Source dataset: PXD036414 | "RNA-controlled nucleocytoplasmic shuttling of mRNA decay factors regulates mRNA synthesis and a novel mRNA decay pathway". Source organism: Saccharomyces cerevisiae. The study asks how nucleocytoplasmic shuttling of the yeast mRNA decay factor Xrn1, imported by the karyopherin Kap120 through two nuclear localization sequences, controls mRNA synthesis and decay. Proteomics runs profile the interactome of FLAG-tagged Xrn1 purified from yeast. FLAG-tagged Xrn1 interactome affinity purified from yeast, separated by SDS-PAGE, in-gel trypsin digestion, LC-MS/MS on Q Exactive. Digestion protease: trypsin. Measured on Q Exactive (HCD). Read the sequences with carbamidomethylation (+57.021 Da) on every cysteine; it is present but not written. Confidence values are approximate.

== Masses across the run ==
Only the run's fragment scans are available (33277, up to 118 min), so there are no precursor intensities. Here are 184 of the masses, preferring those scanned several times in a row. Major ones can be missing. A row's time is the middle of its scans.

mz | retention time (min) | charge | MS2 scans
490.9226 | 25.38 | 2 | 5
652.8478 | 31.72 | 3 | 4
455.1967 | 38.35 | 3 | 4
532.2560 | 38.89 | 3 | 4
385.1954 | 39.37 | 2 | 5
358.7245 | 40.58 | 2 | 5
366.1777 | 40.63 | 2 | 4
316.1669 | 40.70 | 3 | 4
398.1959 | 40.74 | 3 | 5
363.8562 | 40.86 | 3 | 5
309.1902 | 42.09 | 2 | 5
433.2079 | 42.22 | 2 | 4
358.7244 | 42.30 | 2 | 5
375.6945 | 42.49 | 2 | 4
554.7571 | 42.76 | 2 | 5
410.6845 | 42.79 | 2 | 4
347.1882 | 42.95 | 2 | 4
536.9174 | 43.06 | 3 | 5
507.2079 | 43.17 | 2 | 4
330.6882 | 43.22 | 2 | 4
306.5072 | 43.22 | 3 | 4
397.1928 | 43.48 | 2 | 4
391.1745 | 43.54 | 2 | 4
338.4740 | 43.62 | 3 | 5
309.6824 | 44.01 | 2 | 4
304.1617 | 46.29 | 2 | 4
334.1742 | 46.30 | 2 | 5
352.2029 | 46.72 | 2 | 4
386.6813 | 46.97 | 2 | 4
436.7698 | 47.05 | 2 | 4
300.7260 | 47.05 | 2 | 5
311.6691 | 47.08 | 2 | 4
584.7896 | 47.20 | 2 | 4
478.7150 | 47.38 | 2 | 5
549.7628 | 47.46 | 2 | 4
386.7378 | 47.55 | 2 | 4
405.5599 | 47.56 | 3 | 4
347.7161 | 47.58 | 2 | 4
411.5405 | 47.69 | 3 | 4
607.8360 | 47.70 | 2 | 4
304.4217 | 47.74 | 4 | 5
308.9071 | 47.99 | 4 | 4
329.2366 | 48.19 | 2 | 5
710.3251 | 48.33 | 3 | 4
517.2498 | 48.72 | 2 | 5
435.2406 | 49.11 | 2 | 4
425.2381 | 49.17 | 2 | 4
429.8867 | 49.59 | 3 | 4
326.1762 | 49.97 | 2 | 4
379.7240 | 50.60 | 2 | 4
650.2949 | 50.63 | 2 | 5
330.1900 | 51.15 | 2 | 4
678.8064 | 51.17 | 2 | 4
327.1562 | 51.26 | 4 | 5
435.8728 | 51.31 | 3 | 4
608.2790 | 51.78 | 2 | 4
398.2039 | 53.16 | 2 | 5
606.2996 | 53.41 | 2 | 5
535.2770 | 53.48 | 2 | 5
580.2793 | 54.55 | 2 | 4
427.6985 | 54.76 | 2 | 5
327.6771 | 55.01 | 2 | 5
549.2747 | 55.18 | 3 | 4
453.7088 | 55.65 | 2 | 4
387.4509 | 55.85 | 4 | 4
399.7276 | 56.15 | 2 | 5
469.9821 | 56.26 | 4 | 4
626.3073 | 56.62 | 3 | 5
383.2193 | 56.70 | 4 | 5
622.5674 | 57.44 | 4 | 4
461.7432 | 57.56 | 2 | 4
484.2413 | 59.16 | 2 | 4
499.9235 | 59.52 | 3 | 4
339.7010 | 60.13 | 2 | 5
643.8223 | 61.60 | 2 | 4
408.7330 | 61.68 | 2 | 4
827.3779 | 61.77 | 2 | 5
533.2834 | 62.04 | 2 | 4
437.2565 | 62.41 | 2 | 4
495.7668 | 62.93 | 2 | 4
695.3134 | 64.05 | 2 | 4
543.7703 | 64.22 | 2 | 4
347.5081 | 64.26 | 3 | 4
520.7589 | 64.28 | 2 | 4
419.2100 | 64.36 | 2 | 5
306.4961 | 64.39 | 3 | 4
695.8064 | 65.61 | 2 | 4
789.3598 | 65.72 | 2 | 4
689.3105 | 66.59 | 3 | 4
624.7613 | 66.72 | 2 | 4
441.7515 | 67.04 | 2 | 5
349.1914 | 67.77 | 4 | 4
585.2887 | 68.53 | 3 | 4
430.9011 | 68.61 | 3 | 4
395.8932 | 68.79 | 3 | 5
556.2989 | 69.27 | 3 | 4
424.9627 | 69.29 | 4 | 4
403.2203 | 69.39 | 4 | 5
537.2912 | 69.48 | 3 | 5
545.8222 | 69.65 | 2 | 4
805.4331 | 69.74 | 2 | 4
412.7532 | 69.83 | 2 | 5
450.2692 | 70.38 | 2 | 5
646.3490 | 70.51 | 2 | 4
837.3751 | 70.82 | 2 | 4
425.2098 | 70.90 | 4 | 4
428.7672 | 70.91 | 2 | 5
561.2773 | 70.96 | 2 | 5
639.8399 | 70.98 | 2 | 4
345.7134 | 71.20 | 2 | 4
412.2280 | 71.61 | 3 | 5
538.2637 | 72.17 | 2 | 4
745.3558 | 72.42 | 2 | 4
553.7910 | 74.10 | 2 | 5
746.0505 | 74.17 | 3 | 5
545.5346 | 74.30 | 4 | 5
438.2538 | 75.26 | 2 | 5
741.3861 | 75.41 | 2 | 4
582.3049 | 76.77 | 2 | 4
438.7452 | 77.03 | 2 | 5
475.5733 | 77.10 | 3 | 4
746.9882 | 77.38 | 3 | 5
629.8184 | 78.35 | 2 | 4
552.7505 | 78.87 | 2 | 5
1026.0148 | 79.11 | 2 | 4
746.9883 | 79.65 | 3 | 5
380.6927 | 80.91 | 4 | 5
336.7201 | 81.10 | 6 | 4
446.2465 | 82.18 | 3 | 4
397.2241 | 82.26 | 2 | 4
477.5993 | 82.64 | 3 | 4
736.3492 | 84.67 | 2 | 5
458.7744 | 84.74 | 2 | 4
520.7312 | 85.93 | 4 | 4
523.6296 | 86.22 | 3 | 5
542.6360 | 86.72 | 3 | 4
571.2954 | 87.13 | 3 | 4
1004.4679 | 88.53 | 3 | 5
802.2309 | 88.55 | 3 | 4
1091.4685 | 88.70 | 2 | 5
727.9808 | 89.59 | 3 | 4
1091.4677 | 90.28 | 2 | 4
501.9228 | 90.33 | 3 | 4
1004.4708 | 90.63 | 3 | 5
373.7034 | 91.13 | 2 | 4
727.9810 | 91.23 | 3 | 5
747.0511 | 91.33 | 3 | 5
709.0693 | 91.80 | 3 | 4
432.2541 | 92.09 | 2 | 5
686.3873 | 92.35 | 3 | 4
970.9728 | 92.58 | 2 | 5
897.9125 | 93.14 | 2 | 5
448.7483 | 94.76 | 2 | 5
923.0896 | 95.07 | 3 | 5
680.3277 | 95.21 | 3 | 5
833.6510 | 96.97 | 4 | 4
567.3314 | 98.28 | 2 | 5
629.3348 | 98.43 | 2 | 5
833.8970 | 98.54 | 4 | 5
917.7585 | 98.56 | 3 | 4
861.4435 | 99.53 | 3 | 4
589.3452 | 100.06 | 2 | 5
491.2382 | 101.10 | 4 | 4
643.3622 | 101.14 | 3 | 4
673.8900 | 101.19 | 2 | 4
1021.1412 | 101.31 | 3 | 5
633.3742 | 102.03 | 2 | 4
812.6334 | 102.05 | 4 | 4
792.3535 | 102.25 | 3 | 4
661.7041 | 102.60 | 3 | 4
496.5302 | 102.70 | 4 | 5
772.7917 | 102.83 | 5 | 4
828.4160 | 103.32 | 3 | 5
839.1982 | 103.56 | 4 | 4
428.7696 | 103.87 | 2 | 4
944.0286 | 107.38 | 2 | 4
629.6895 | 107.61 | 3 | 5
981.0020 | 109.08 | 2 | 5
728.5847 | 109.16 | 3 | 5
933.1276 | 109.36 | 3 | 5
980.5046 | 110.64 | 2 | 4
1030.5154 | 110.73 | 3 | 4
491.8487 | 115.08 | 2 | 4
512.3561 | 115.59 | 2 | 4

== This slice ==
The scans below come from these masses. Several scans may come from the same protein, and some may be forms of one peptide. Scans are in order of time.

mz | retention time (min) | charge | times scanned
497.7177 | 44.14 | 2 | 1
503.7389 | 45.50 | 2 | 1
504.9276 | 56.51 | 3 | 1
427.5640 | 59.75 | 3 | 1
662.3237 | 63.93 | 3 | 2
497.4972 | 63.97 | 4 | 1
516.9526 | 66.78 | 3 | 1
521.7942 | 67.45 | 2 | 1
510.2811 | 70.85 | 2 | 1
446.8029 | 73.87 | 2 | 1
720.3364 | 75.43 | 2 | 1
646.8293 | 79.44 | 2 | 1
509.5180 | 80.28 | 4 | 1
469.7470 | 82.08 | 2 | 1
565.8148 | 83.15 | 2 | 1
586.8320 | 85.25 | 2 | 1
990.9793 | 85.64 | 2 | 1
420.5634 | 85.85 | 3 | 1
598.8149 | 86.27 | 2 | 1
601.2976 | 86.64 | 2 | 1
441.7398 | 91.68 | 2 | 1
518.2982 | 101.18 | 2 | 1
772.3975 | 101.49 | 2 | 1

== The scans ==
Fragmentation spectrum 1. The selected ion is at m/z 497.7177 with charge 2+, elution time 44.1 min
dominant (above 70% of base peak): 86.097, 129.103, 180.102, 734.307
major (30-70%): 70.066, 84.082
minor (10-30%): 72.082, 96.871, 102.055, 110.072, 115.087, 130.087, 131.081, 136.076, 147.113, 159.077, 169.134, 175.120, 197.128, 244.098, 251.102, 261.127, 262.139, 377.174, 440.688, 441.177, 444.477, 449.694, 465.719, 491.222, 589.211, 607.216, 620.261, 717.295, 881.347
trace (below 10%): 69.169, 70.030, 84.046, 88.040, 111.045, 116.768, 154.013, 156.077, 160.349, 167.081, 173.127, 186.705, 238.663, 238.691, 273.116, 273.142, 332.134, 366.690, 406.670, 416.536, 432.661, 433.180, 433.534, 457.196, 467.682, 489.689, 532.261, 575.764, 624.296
Plausible peptides:
- LM(+15.99)NENSDR - near certain
Protein: UBP3-associated protein BRE5 (BRE5, P53741)
Peak labels: 84.046 imm(E-H2O); 86.097 imm(L/I); 88.040 imm(D); 102.055 imm(E); 175.120 y1; 197.128 b2-CH4SO; 261.127 b2; 273.116 y2-NH3; 377.174 y3; 432.661 y7-NH3++; 441.177 y7++; 465.719 prec-CH4SO++; 491.222 y4; 620.261 y5; 734.307 y6; 881.347 y7

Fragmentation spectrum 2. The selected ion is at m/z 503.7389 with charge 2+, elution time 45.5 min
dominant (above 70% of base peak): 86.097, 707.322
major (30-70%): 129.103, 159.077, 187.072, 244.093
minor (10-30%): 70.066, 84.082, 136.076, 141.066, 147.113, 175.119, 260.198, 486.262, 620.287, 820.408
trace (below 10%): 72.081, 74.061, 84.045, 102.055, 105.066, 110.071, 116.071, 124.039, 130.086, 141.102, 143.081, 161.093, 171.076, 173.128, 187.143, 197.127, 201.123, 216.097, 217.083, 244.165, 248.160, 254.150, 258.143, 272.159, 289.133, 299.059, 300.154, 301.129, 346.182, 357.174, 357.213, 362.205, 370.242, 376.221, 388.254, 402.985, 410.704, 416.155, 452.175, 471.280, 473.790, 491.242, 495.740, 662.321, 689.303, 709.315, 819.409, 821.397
Plausible peptides:
- GEISEENTK - near certain
Protein: THO complex subunit HPR1 (HPR1, P17629)
Peak labels: 74.061 imm(T); 84.045 imm(E-H2O); 84.082 imm(K-NH3); 86.097 imm(L/I); 102.055 imm(E); 129.103 y1-H2O; 130.086 y1-NH3; 147.113 y1; 159.077 a2; 173.128 internal IS-CO; 187.072 b2; 201.123 internal IS; 216.097 internal NT; 217.083 internal SE; 244.093 internal EN; 248.160 y2; 272.159 a3; 300.154 b3; 362.205 y3; 410.704 y7++; 491.242 y4; 620.287 y5; 689.303 y6-H2O; 707.322 y6; 820.408 y7

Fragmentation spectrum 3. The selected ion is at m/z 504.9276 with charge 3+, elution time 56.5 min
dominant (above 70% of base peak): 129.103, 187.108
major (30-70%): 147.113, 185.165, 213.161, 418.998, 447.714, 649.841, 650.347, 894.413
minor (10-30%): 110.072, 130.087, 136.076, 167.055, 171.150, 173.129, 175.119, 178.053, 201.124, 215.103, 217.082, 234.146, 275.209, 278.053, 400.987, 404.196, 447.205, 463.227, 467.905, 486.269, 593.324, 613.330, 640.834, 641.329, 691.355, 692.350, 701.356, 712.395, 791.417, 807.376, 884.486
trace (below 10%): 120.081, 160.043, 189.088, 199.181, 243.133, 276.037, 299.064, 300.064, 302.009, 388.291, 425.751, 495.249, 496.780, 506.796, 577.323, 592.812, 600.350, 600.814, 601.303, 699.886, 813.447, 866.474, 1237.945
Plausible peptides:
- DVNGDKATVELHSK - near certain
Protein: Transcription elongation factor SPT5 (SPT5, P27692)
Peak labels: 110.072 imm(H); 129.103 y1-H2O; 130.087 y1-NH3; 147.113 y1; 187.108 a2; 215.103 b2; 234.146 y2; 506.796 y9++; 592.812 y11++; 613.330 y5; 640.834 y12-H2O++; 641.329 y12-NH3++; 649.841 y12++; 650.347 y12++ isotope; 712.395 y6; 813.447 y7; 866.474 y8-H2O; 884.486 y8

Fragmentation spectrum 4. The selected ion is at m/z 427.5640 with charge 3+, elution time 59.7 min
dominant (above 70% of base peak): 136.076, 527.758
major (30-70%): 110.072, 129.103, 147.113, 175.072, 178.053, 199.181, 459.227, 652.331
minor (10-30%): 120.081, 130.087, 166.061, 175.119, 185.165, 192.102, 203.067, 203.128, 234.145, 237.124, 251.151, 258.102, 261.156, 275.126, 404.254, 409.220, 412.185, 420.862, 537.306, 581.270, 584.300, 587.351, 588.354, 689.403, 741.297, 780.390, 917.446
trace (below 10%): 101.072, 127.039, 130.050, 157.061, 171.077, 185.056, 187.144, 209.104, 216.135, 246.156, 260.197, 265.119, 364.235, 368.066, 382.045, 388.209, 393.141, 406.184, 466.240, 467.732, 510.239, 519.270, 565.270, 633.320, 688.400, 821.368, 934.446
Plausible peptides:
- IIHHFNDGLSK - near certain
Protein: Translation machinery-associated protein 64 (TMA64, Q04600)
Peak labels: 110.072 imm(H); 120.081 imm(F); 129.103 y1-H2O; 130.087 y1-NH3; 147.113 y1; 199.181 a2; 216.135 y2-H2O; 234.145 y2; 251.151 b4++; 364.235 b3; 388.209 internal IHH; 404.254 y4; 459.227 y8++; 467.732 b8++; 527.758 y9++; 584.300 y10++; 633.320 y6; 780.390 y7; 917.446 y8; 934.446 b8

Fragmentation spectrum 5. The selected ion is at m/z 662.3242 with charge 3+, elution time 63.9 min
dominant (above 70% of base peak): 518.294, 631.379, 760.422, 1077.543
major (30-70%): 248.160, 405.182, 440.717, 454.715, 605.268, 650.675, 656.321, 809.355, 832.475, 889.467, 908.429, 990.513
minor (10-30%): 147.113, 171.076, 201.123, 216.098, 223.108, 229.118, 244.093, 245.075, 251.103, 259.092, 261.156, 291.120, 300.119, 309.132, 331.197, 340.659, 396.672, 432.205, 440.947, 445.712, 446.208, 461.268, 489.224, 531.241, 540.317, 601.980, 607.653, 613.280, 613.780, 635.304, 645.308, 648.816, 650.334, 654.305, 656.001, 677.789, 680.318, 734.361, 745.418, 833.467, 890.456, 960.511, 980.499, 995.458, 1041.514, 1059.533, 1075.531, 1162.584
Plausible peptides:
- GNHKQDEVSTEELGNVTK - near certain
Protein: UBP3-associated protein BRE5 (BRE5, P53741)
Peak labels: 147.113 y1; 201.123 internal VT; 216.098 internal QD-CO; 229.118 internal EV; 244.093 internal QD; 245.075 internal DE; 248.160 y2; 259.092 internal EE; 291.120 b3-H2O; 309.132 b3; 340.659 b6++; 396.672 b7-NH3++; 405.182 b7++; 445.712 b8-H2O++; 454.715 b8++; 461.268 y4; 489.224 b9-H2O++; 518.294 y5; 613.280 b11++; 613.780 b11++ isotope; 631.379 y6; 656.321 prec-H2O+++; 680.318 b6; 760.422 y7; 809.355 b7; 889.467 y8; 908.429 b8; 990.513 y9; 995.458 b9; 1059.533 y10-H2O; 1077.543 y10

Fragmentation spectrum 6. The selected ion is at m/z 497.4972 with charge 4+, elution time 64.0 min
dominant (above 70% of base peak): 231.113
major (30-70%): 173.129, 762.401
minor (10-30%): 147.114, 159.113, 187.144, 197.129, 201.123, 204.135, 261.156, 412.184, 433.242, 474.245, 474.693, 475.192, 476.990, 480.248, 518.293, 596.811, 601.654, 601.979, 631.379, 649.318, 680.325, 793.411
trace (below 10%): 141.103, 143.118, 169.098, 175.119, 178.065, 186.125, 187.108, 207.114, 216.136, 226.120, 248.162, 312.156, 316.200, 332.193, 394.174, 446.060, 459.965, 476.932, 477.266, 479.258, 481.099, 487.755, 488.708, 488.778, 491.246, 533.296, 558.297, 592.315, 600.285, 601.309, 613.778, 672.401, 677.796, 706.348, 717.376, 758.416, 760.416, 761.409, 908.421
Plausible peptides:
- GNHKQDEVSTEELGNVTK selected as M+2 - very likely
Protein: UBP3-associated protein BRE5 (BRE5, P53741)
Peak labels: 147.114 y1; 248.162 y2; 518.293 y5; 631.379 y6; 677.796 b12++; 760.416 y7; 908.421 b8

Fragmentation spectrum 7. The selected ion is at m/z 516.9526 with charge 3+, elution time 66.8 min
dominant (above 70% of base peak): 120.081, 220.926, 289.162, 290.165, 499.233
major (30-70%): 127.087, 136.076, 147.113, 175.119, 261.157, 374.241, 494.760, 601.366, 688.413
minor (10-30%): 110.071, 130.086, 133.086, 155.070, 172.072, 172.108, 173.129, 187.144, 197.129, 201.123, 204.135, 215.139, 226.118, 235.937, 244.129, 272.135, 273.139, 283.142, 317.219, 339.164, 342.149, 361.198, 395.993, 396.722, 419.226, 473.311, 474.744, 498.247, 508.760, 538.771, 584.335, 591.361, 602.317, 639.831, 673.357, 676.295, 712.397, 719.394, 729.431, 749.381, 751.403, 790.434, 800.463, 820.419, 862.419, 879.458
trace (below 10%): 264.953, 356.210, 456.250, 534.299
Plausible peptides:
- KKDTEFAQQVLNK - near certain
Protein: Superkiller protein 3 (SKI3, P17883)
Peak labels: 120.081 imm(F); 130.086 y1-NH3; 147.113 y1; 244.129 y2-NH3; 261.157 y2; 374.241 y3; 456.250 b4-NH3; 473.311 y4; 474.744 b8++; 538.771 b9++; 584.335 y5-NH3; 601.366 y5; 602.317 b5; 712.397 y6-NH3; 729.431 y6; 749.381 b6; 800.463 y7; 820.419 b7

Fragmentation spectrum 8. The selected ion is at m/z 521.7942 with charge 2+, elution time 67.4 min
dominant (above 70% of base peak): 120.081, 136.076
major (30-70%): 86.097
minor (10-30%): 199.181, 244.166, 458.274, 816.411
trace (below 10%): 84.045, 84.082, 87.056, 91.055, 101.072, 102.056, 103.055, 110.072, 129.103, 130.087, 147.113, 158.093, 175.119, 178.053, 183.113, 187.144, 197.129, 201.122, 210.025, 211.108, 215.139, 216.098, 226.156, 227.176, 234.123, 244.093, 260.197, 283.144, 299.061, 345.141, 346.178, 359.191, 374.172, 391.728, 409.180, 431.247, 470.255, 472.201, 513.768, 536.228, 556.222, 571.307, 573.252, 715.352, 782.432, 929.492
Plausible peptides:
- IITNEIDPK - near certain
Protein: Poly(A) RNA polymerase protein 2 (PAP2, P53632)
Peak labels: 84.045 imm(E-H2O); 84.082 imm(K-NH3); 86.097 imm(L/I); 87.056 imm(N); 102.056 imm(E); 129.103 y1-H2O; 130.087 y1-NH3; 147.113 y1; 199.181 a2; 226.156 y2-H2O; 227.176 b2; 244.166 y2; 345.141 internal TNE; 359.191 y3; 472.201 internal NEID; 571.307 b5; 715.352 y6; 816.411 y7; 929.492 y8

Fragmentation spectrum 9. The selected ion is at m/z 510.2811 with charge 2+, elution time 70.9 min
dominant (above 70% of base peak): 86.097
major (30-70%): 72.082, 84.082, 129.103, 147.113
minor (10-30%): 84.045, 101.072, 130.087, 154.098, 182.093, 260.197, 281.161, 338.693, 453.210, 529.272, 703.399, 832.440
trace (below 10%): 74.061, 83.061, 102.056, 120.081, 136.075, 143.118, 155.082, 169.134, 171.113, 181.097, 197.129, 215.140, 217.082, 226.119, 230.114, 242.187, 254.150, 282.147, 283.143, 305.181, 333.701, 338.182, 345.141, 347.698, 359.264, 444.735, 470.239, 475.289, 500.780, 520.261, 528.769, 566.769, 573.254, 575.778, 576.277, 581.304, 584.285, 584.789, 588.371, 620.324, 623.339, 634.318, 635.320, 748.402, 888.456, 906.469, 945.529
Plausible peptides:
- IGTLCGIASK - near certain
Protein: Translation machinery-associated protein 64 (TMA64, Q04600)
Peak labels: 74.061 imm(T); 84.082 imm(K-NH3); 86.097 imm(L/I); 129.103 y1-H2O; 130.087 y1-NH3; 143.118 a2; 147.113 y1; 171.113 b2; 254.150 b3-H2O; 305.181 y3; 444.735 y9-H2O++; 475.289 y5; 584.285 b6-H2O; 635.320 y6; 748.402 y7; 888.456 y9-H2O; 906.469 y9

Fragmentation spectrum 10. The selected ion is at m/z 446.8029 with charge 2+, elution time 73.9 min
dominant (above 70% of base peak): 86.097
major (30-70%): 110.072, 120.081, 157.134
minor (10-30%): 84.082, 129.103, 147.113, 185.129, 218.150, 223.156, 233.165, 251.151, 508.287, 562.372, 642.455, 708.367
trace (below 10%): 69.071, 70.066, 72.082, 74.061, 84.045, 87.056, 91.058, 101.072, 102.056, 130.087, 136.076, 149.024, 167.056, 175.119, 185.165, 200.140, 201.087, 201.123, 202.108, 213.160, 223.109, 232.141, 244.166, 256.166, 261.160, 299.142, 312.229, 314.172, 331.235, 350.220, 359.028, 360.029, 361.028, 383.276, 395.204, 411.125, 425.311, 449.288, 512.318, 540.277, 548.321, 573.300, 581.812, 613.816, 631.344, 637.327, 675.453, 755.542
Plausible peptides:
- HLVVLIAK - near certain
Protein: Superkiller protein 3 (SKI3, P17883)
Peak labels: 72.082 imm(V); 84.082 imm(K-NH3); 86.097 imm(L/I); 110.072 imm(H); 129.103 y1-H2O; 130.087 y1-NH3; 147.113 y1; 157.134 internal IA-CO; 185.129 internal IA; 185.165 internal LV-CO; 200.140 y2-H2O; 201.123 y2-NH3; 213.160 internal LV; 218.150 y2; 223.156 a2; 251.151 b2; 312.229 internal LVV; 331.235 y3; 350.220 b3; 425.311 internal LVVL; 449.288 b4; 562.372 b5; 642.455 y6; 675.453 b6; 755.542 y7

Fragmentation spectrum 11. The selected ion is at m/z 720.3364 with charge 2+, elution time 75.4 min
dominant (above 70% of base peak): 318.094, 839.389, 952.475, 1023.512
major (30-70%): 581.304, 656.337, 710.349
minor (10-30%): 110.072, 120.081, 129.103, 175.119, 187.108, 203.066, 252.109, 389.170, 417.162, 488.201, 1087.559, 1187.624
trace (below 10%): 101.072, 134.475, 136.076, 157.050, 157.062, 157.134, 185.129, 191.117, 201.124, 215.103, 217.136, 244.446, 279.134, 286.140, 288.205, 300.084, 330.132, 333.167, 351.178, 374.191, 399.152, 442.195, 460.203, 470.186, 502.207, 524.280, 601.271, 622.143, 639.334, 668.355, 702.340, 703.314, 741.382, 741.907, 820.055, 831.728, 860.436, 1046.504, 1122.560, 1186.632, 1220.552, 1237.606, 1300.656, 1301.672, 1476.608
Plausible peptides:
- SDDVALEEGSYVR - near certain
Protein: Transcription elongation factor SPT5 (SPT5, P27692)
Peak labels: 136.076 imm(Y); 157.134 internal AL-CO; 175.119 y1; 185.129 internal AL; 187.108 internal DV-CO; 203.066 b2; 215.103 internal DV; 286.140 internal DVA; 300.084 b3-H2O; 318.094 b3; 330.132 internal DDV; 389.170 a4; 399.152 b4-H2O; 417.162 b4; 460.203 a5; 470.186 b5-H2O; 488.201 b5; 524.280 y4; 581.304 y5; 710.349 y6; 839.389 y7; 952.475 y8; 1023.512 y9; 1237.606 y11

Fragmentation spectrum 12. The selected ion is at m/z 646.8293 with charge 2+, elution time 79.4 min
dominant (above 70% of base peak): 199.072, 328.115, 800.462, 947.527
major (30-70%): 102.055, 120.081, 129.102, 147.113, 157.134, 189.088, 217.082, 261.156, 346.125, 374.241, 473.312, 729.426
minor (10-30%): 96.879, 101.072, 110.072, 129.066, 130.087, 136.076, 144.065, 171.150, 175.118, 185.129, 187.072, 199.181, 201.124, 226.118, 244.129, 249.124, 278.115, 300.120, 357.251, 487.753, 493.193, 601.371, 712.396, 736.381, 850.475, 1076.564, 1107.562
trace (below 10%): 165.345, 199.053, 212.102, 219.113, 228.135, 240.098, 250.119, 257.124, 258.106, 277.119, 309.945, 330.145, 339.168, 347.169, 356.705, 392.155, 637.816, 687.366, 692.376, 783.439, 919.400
Against scan 7, this peptide measures about 256.19 Da lighter. Shared peaks include that scan's y1, y2, y3, y4, y5, y6 and y7. Shifted by that mass: scan 7's b5 to 346.125 (b3 here), b6 to 493.193 (b4 here).
Plausible peptides:
- DTEFAQQVLNK - near certain
Protein: Superkiller protein 3 (SKI3, P17883)
Peak labels: 101.072 imm(Q); 102.055 imm(E); 120.081 imm(F); 129.102 y1-H2O; 130.087 y1-NH3; 147.113 y1; 189.088 a2; 199.072 b2-H2O; 217.082 b2; 219.113 internal FA; 228.135 internal QV; 244.129 y2-NH3; 249.124 internal EF-CO; 257.124 internal QQ; 261.156 y2; 277.119 internal EF; 328.115 b3-H2O; 346.125 b3; 347.169 internal FAQ; 356.705 y6-NH3++; 374.241 y3; 473.312 y4; 493.193 b4; 601.371 y5; 712.396 y6-NH3; 729.426 y6; 783.439 y7-NH3; 800.462 y7; 947.527 y8

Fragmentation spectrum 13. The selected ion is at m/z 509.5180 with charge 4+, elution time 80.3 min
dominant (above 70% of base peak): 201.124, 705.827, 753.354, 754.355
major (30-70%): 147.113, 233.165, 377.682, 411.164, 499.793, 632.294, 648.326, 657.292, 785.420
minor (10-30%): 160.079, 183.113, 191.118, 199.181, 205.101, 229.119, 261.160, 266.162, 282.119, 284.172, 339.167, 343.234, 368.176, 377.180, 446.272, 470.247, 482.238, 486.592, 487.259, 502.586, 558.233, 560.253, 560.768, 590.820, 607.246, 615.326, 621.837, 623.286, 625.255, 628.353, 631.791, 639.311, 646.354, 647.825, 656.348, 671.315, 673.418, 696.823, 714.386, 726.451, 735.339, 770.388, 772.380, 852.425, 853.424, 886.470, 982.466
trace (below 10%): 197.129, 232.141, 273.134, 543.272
Plausible peptides:
- AFYQHLKPGSLM(+15.99)AETIGR - toss-up
Protein: Superkiller protein 3 (SKI3, P17883), if the peptide is right
Peak labels: 191.118 a2; 232.141 y2; 446.272 y4; 621.837 b11++; 628.353 y6-H2O; 646.354 y6

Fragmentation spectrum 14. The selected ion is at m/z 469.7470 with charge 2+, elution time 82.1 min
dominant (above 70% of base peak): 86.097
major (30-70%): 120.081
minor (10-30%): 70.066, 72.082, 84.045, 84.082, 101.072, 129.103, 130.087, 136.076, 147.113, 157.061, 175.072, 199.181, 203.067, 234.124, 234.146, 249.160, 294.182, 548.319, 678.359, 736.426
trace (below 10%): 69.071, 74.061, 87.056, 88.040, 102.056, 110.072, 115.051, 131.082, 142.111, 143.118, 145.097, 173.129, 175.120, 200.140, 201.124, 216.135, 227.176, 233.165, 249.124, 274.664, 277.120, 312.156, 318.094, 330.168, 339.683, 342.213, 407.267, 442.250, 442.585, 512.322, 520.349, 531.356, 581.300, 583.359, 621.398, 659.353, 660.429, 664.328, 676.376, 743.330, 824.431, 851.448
Plausible peptides:
- SDDTLLFK - near certain
Protein: Translation machinery-associated protein 64 (TMA64, Q04600)
Peak labels: 74.061 imm(T); 84.082 imm(K-NH3); 86.097 imm(L/I); 88.040 imm(D); 120.081 imm(F); 129.103 y1-H2O; 130.087 y1-NH3; 147.113 y1; 175.072 a2; 199.181 internal LL-CO; 203.067 b2; 227.176 internal LL; 294.182 y2; 312.156 internal DTL-H2O; 318.094 b3; 330.168 internal DTL; 407.267 y3; 520.349 y4; 621.398 y5; 736.426 y6; 851.448 y7

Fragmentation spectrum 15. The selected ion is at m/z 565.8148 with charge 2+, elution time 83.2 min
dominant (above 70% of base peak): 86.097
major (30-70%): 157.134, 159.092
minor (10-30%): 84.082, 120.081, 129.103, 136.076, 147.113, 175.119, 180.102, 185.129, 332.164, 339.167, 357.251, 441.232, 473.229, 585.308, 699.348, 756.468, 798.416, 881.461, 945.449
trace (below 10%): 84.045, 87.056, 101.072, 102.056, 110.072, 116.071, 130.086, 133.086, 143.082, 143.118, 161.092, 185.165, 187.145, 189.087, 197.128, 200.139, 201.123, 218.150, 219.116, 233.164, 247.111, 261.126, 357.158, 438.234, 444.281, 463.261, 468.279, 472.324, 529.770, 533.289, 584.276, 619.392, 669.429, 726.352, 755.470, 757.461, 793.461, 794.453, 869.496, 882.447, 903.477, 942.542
Plausible peptides:
- STWSAIQPIK - near certain
Protein: Poly(A) RNA polymerase protein 2 (PAP2, P53632)
Peak labels: 84.045 imm(Q-NH3); 84.082 imm(K-NH3); 86.097 imm(L/I); 101.072 imm(Q); 129.103 y1-H2O; 130.086 y1-NH3; 147.113 y1; 159.092 imm(W); 161.092 a2; 189.087 b2; 357.158 b3-H2O; 357.251 y3; 463.261 y8-NH3++; 468.279 y4-NH3; 669.429 y6; 756.468 y7; 942.542 y8

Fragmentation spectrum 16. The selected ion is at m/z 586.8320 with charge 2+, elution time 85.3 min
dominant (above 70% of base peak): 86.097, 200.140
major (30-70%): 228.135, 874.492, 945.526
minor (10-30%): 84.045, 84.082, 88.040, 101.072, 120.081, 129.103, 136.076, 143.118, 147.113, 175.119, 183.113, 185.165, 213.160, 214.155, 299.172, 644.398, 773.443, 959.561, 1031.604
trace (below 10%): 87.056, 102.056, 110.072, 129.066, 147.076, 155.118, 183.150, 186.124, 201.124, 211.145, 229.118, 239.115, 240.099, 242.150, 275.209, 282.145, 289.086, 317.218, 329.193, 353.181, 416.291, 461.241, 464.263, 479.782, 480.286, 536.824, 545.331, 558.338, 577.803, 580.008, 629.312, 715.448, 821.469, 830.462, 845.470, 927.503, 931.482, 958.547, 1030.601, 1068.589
Plausible peptides:
- NLATEVEVVAK - near certain
Protein: Poly(A) RNA polymerase protein 2 (PAP2, P53632)
Peak labels: 84.045 imm(E-H2O); 84.082 imm(K-NH3); 86.097 imm(L/I); 87.056 a1; 102.056 imm(E); 129.103 y1-H2O; 147.113 y1; 200.140 a2; 201.124 y2-NH3; 228.135 b2; 229.118 internal EV; 282.145 b3-NH3; 299.172 b3; 317.218 y3; 416.291 y4; 464.263 y9-H2O++; 545.331 y5; 644.398 y6; 773.443 y7; 874.492 y8; 945.526 y9

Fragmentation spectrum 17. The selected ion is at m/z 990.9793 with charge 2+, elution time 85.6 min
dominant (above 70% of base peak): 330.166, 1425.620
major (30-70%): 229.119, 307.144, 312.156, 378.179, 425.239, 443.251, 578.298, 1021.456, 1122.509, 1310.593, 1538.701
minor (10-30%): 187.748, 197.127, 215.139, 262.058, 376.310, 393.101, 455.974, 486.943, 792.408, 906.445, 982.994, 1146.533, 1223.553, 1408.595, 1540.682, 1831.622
Plausible peptides:
- IDTLLDSTTDDNVSIACK - near certain
Protein: Superkiller protein 3 (SKI3, P17883)
Peak labels: 197.127 internal TL-H2O; 215.139 internal TL; 229.119 b2; 307.144 y2; 312.156 b3-H2O; 330.166 b3; 378.179 y3; 425.239 b4-H2O; 443.251 b4; 578.298 y5; 906.445 y8; 1021.456 y9; 1122.509 y10; 1223.553 y11; 1310.593 y12; 1408.595 y13-NH3; 1425.620 y13; 1538.701 y14

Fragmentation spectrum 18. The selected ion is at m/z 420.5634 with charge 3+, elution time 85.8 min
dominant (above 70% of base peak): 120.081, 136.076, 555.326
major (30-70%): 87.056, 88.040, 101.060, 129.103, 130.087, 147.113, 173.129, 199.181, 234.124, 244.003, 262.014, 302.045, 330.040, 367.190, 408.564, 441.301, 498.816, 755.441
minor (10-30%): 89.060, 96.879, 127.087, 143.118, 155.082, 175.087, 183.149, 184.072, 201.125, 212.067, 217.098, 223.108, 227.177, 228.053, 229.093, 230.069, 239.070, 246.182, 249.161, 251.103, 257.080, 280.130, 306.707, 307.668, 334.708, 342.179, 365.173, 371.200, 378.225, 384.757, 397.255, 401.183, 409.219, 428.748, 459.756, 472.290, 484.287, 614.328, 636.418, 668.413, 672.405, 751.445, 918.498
Plausible peptides:
- NNLYSLASHLK - near certain
Protein: Poly(A) RNA polymerase protein 2 (PAP2, P53632)
Peak labels: 87.056 a1; 129.103 y1-H2O; 130.087 y1-NH3; 136.076 imm(Y); 147.113 y1; 212.067 b2-NH3; 229.093 b2; 334.708 y6++; 342.179 b3; 378.225 y7++; 397.255 y3; 409.219 internal LASH; 459.756 y8++; 484.287 y4; 555.326 y5; 668.413 y6; 755.441 y7; 918.498 y8

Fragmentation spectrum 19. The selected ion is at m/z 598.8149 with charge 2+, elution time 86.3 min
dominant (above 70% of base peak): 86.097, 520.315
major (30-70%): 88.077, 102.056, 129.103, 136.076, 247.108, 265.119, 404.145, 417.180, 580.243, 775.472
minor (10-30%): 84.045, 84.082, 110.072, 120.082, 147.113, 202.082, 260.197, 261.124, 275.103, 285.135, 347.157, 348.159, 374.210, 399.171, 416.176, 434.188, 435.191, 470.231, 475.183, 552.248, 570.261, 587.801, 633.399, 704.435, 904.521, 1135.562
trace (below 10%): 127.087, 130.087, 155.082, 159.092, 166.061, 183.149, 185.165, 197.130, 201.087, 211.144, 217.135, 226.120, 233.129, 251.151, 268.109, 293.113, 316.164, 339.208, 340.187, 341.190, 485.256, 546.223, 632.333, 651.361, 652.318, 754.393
Plausible peptides:
- EYEAALPYIK - near certain
Protein: Superkiller protein 3 (SKI3, P17883)
Peak labels: 84.045 imm(E-H2O); 84.082 imm(K-NH3); 86.097 imm(L/I); 102.056 a1; 129.103 y1-H2O; 130.087 y1-NH3; 136.076 imm(Y); 147.113 y1; 183.149 internal LP-CO; 201.087 internal EA; 211.144 internal LP; 233.129 internal PY-CO; 260.197 y2; 261.124 internal PY; 265.119 a2; 275.103 b2-H2O; 293.113 b2; 374.210 internal LPY; 404.145 b3-H2O; 435.191 internal YEAA; 475.183 b4-H2O; 520.315 y4; 546.223 b5-H2O; 633.399 y5; 704.435 y6; 775.472 y7; 904.521 y8

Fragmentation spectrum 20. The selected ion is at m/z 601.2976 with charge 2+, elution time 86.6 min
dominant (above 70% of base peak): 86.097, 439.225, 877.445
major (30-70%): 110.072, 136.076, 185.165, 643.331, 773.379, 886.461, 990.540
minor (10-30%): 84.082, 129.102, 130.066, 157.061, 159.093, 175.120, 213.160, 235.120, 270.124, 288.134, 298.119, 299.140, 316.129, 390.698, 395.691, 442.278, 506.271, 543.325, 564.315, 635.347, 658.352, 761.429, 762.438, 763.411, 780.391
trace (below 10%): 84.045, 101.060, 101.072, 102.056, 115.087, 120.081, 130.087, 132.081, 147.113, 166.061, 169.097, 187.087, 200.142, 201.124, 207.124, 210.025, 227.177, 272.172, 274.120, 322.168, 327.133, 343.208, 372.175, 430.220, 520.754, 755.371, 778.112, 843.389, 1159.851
Plausible peptides:
- EWLDDTPGLR - near certain
Protein: Poly(A) RNA polymerase protein 2 (PAP2, P53632)
Peak labels: 84.045 imm(E-H2O); 86.097 imm(L/I); 102.056 a1; 159.093 imm(W); 175.120 y1; 288.134 a2; 298.119 b2-H2O; 316.129 b2; 442.278 y4; 543.325 y5; 658.352 y6; 755.371 y7-H2O; 773.379 y7; 886.461 y8
Probable second peptide in the scan: VILNQAFIER [z=2] - 213.160 b2; 564.315 y4; 635.347 y5; 763.411 y6; 990.540 y8

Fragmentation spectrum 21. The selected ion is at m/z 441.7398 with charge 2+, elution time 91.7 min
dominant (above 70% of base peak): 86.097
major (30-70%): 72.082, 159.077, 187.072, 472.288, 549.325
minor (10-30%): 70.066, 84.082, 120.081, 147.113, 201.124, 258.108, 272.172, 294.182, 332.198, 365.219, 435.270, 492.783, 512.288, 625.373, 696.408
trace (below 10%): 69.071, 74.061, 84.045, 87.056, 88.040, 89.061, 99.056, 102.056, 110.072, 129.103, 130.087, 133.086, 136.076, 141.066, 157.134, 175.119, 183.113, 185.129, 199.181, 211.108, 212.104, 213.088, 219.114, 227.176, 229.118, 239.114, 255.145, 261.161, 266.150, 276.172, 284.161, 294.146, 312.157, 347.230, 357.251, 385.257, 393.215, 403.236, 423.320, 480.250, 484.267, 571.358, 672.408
Plausible peptides:
- DAAIFAFK - near certain
Protein: Superkiller protein 3 (SKI3, P17883)
Peak labels: 84.082 imm(K-NH3); 86.097 imm(L/I); 88.040 a1; 120.081 imm(F); 129.103 y1-H2O; 130.087 y1-NH3; 147.113 y1; 157.134 internal AI-CO; 159.077 a2; 185.129 internal AI; 187.072 b2; 219.114 internal FA; 258.108 b3; 261.161 internal IF; 276.172 y2-H2O; 294.182 y2; 332.198 internal AIF; 365.219 y3; 403.236 internal AAIF; 512.288 y4; 625.373 y5; 696.408 y6

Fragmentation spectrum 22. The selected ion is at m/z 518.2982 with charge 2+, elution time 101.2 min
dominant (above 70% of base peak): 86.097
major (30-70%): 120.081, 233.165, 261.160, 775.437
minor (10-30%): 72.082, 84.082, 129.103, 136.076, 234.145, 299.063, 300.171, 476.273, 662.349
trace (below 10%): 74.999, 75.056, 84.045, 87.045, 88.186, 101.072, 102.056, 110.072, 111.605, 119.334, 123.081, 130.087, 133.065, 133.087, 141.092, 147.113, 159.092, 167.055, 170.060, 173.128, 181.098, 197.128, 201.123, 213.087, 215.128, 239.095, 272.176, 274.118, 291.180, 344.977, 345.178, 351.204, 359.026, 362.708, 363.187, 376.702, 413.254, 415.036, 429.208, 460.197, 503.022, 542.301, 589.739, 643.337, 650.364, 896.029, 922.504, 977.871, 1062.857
Plausible peptides:
- LFIWIESK - near certain
Protein: Superkiller protein 3 (SKI3, P17883)
Peak labels: 84.045 imm(E-H2O); 84.082 imm(K-NH3); 86.097 imm(L/I); 102.056 imm(E); 120.081 imm(F); 129.103 y1-H2O; 130.087 y1-NH3; 147.113 y1; 159.092 imm(W); 233.165 a2; 234.145 y2; 261.160 b2; 272.176 internal IW-CO; 300.171 internal IW; 345.178 y3-H2O; 363.187 y3; 413.254 internal IWI; 476.273 y4; 542.301 internal IWIE; 662.349 y5; 775.437 y6; 922.504 y7

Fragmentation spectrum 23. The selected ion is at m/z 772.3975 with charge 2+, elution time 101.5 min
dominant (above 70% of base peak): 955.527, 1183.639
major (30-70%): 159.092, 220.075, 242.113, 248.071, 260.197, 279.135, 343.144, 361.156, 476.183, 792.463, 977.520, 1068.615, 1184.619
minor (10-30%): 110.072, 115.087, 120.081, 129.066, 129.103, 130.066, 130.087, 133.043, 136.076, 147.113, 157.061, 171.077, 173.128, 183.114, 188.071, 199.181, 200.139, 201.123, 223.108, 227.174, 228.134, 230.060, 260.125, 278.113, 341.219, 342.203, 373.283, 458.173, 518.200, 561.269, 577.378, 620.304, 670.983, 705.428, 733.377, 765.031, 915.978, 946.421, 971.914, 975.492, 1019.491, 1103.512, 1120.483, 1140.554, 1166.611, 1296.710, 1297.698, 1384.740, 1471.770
Plausible peptides:
- CSLDLYSQGFLLK - near certain
Protein: Superkiller protein 3 (SKI3, P17883)
Peak labels: 120.081 imm(F); 129.103 y1-H2O; 130.087 y1-NH3; 133.043 a1; 136.076 imm(Y); 147.113 y1; 173.128 internal SL-CO; 183.114 internal SL-H2O; 199.181 internal LL-CO; 201.123 internal SL; 220.075 a2; 227.174 internal LL; 230.060 b2-H2O; 248.071 b2; 260.197 y2; 342.203 internal LDL; 343.144 b3-H2O; 361.156 b3; 373.283 y3; 458.173 b4-H2O; 476.183 b4; 577.378 y5; 705.428 y6; 792.463 y7; 955.527 y8; 1068.615 y9; 1166.611 y10-NH3; 1183.639 y10; 1296.710 y11

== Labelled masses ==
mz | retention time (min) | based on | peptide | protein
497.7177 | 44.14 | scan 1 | LM(+15.99)NENSDR | BRE5
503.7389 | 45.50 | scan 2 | GEISEENTK | HPR1
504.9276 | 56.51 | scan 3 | DVNGDKATVELHSK | SPT5
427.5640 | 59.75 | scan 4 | IIHHFNDGLSK | TMA64
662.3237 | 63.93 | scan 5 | GNHKQDEVSTEELGNVTK | BRE5
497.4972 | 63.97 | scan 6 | GNHKQDEVSTEELGNVTK selected as M+2 | BRE5
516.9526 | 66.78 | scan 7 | KKDTEFAQQVLNK | SKI3
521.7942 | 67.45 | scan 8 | IITNEIDPK | PAP2
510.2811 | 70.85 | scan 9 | IGTLCGIASK | TMA64
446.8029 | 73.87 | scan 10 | HLVVLIAK | SKI3
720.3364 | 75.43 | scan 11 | SDDVALEEGSYVR | SPT5
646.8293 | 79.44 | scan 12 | DTEFAQQVLNK | SKI3
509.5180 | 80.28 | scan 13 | AFYQHLKPGSLM(+15.99)AETIGR (uncertain) | SKI3, if the peptide is right
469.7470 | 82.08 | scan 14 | SDDTLLFK | TMA64
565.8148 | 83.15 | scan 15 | STWSAIQPIK | PAP2
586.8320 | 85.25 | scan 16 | NLATEVEVVAK | PAP2
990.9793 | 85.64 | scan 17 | IDTLLDSTTDDNVSIACK | SKI3
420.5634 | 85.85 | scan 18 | NNLYSLASHLK | PAP2
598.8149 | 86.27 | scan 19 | EYEAALPYIK | SKI3
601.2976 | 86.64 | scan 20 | EWLDDTPGLR | PAP2
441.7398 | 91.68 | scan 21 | DAAIFAFK | SKI3
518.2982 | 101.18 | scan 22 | LFIWIESK | SKI3
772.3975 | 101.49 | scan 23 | CSLDLYSQGFLLK | SKI3

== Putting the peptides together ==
- Scans 1, 5 and 6: 2 peptides of UBP3-associated protein BRE5 (BRE5, P53741). These scans cover residues 244-261 and 356-363 of its 515 residues.
- Scans 3 and 11: 2 peptides of Transcription elongation factor SPT5 (SPT5, P27692). These scans cover residues 377-389 and 821-834 of its 1063 residues.
- Scans 4, 9 and 14: 3 peptides of Translation machinery-associated protein 64 (TMA64, Q04600). These scans cover residues 124-133, 165-175 and 458-465 of its 565 residues.
- Scans 7, 10, 12, 17, 19, 21, 22 and 23: 8 peptides of Superkiller protein 3 (SKI3, P17883). These scans cover residues 440-449, 817-829, 865-872, 904-921, 969-976, 1032-1044 and 1261-1268 of its 1432 residues. Scan 13 may belong here too.
- Scans 8, 15, 16, 18 and 20: 5 peptides of Poly(A) RNA polymerase protein 2 (PAP2, P53632). These scans cover residues 252-262, 265-275, 310-319, 361-369 and 407-416 of its 584 residues.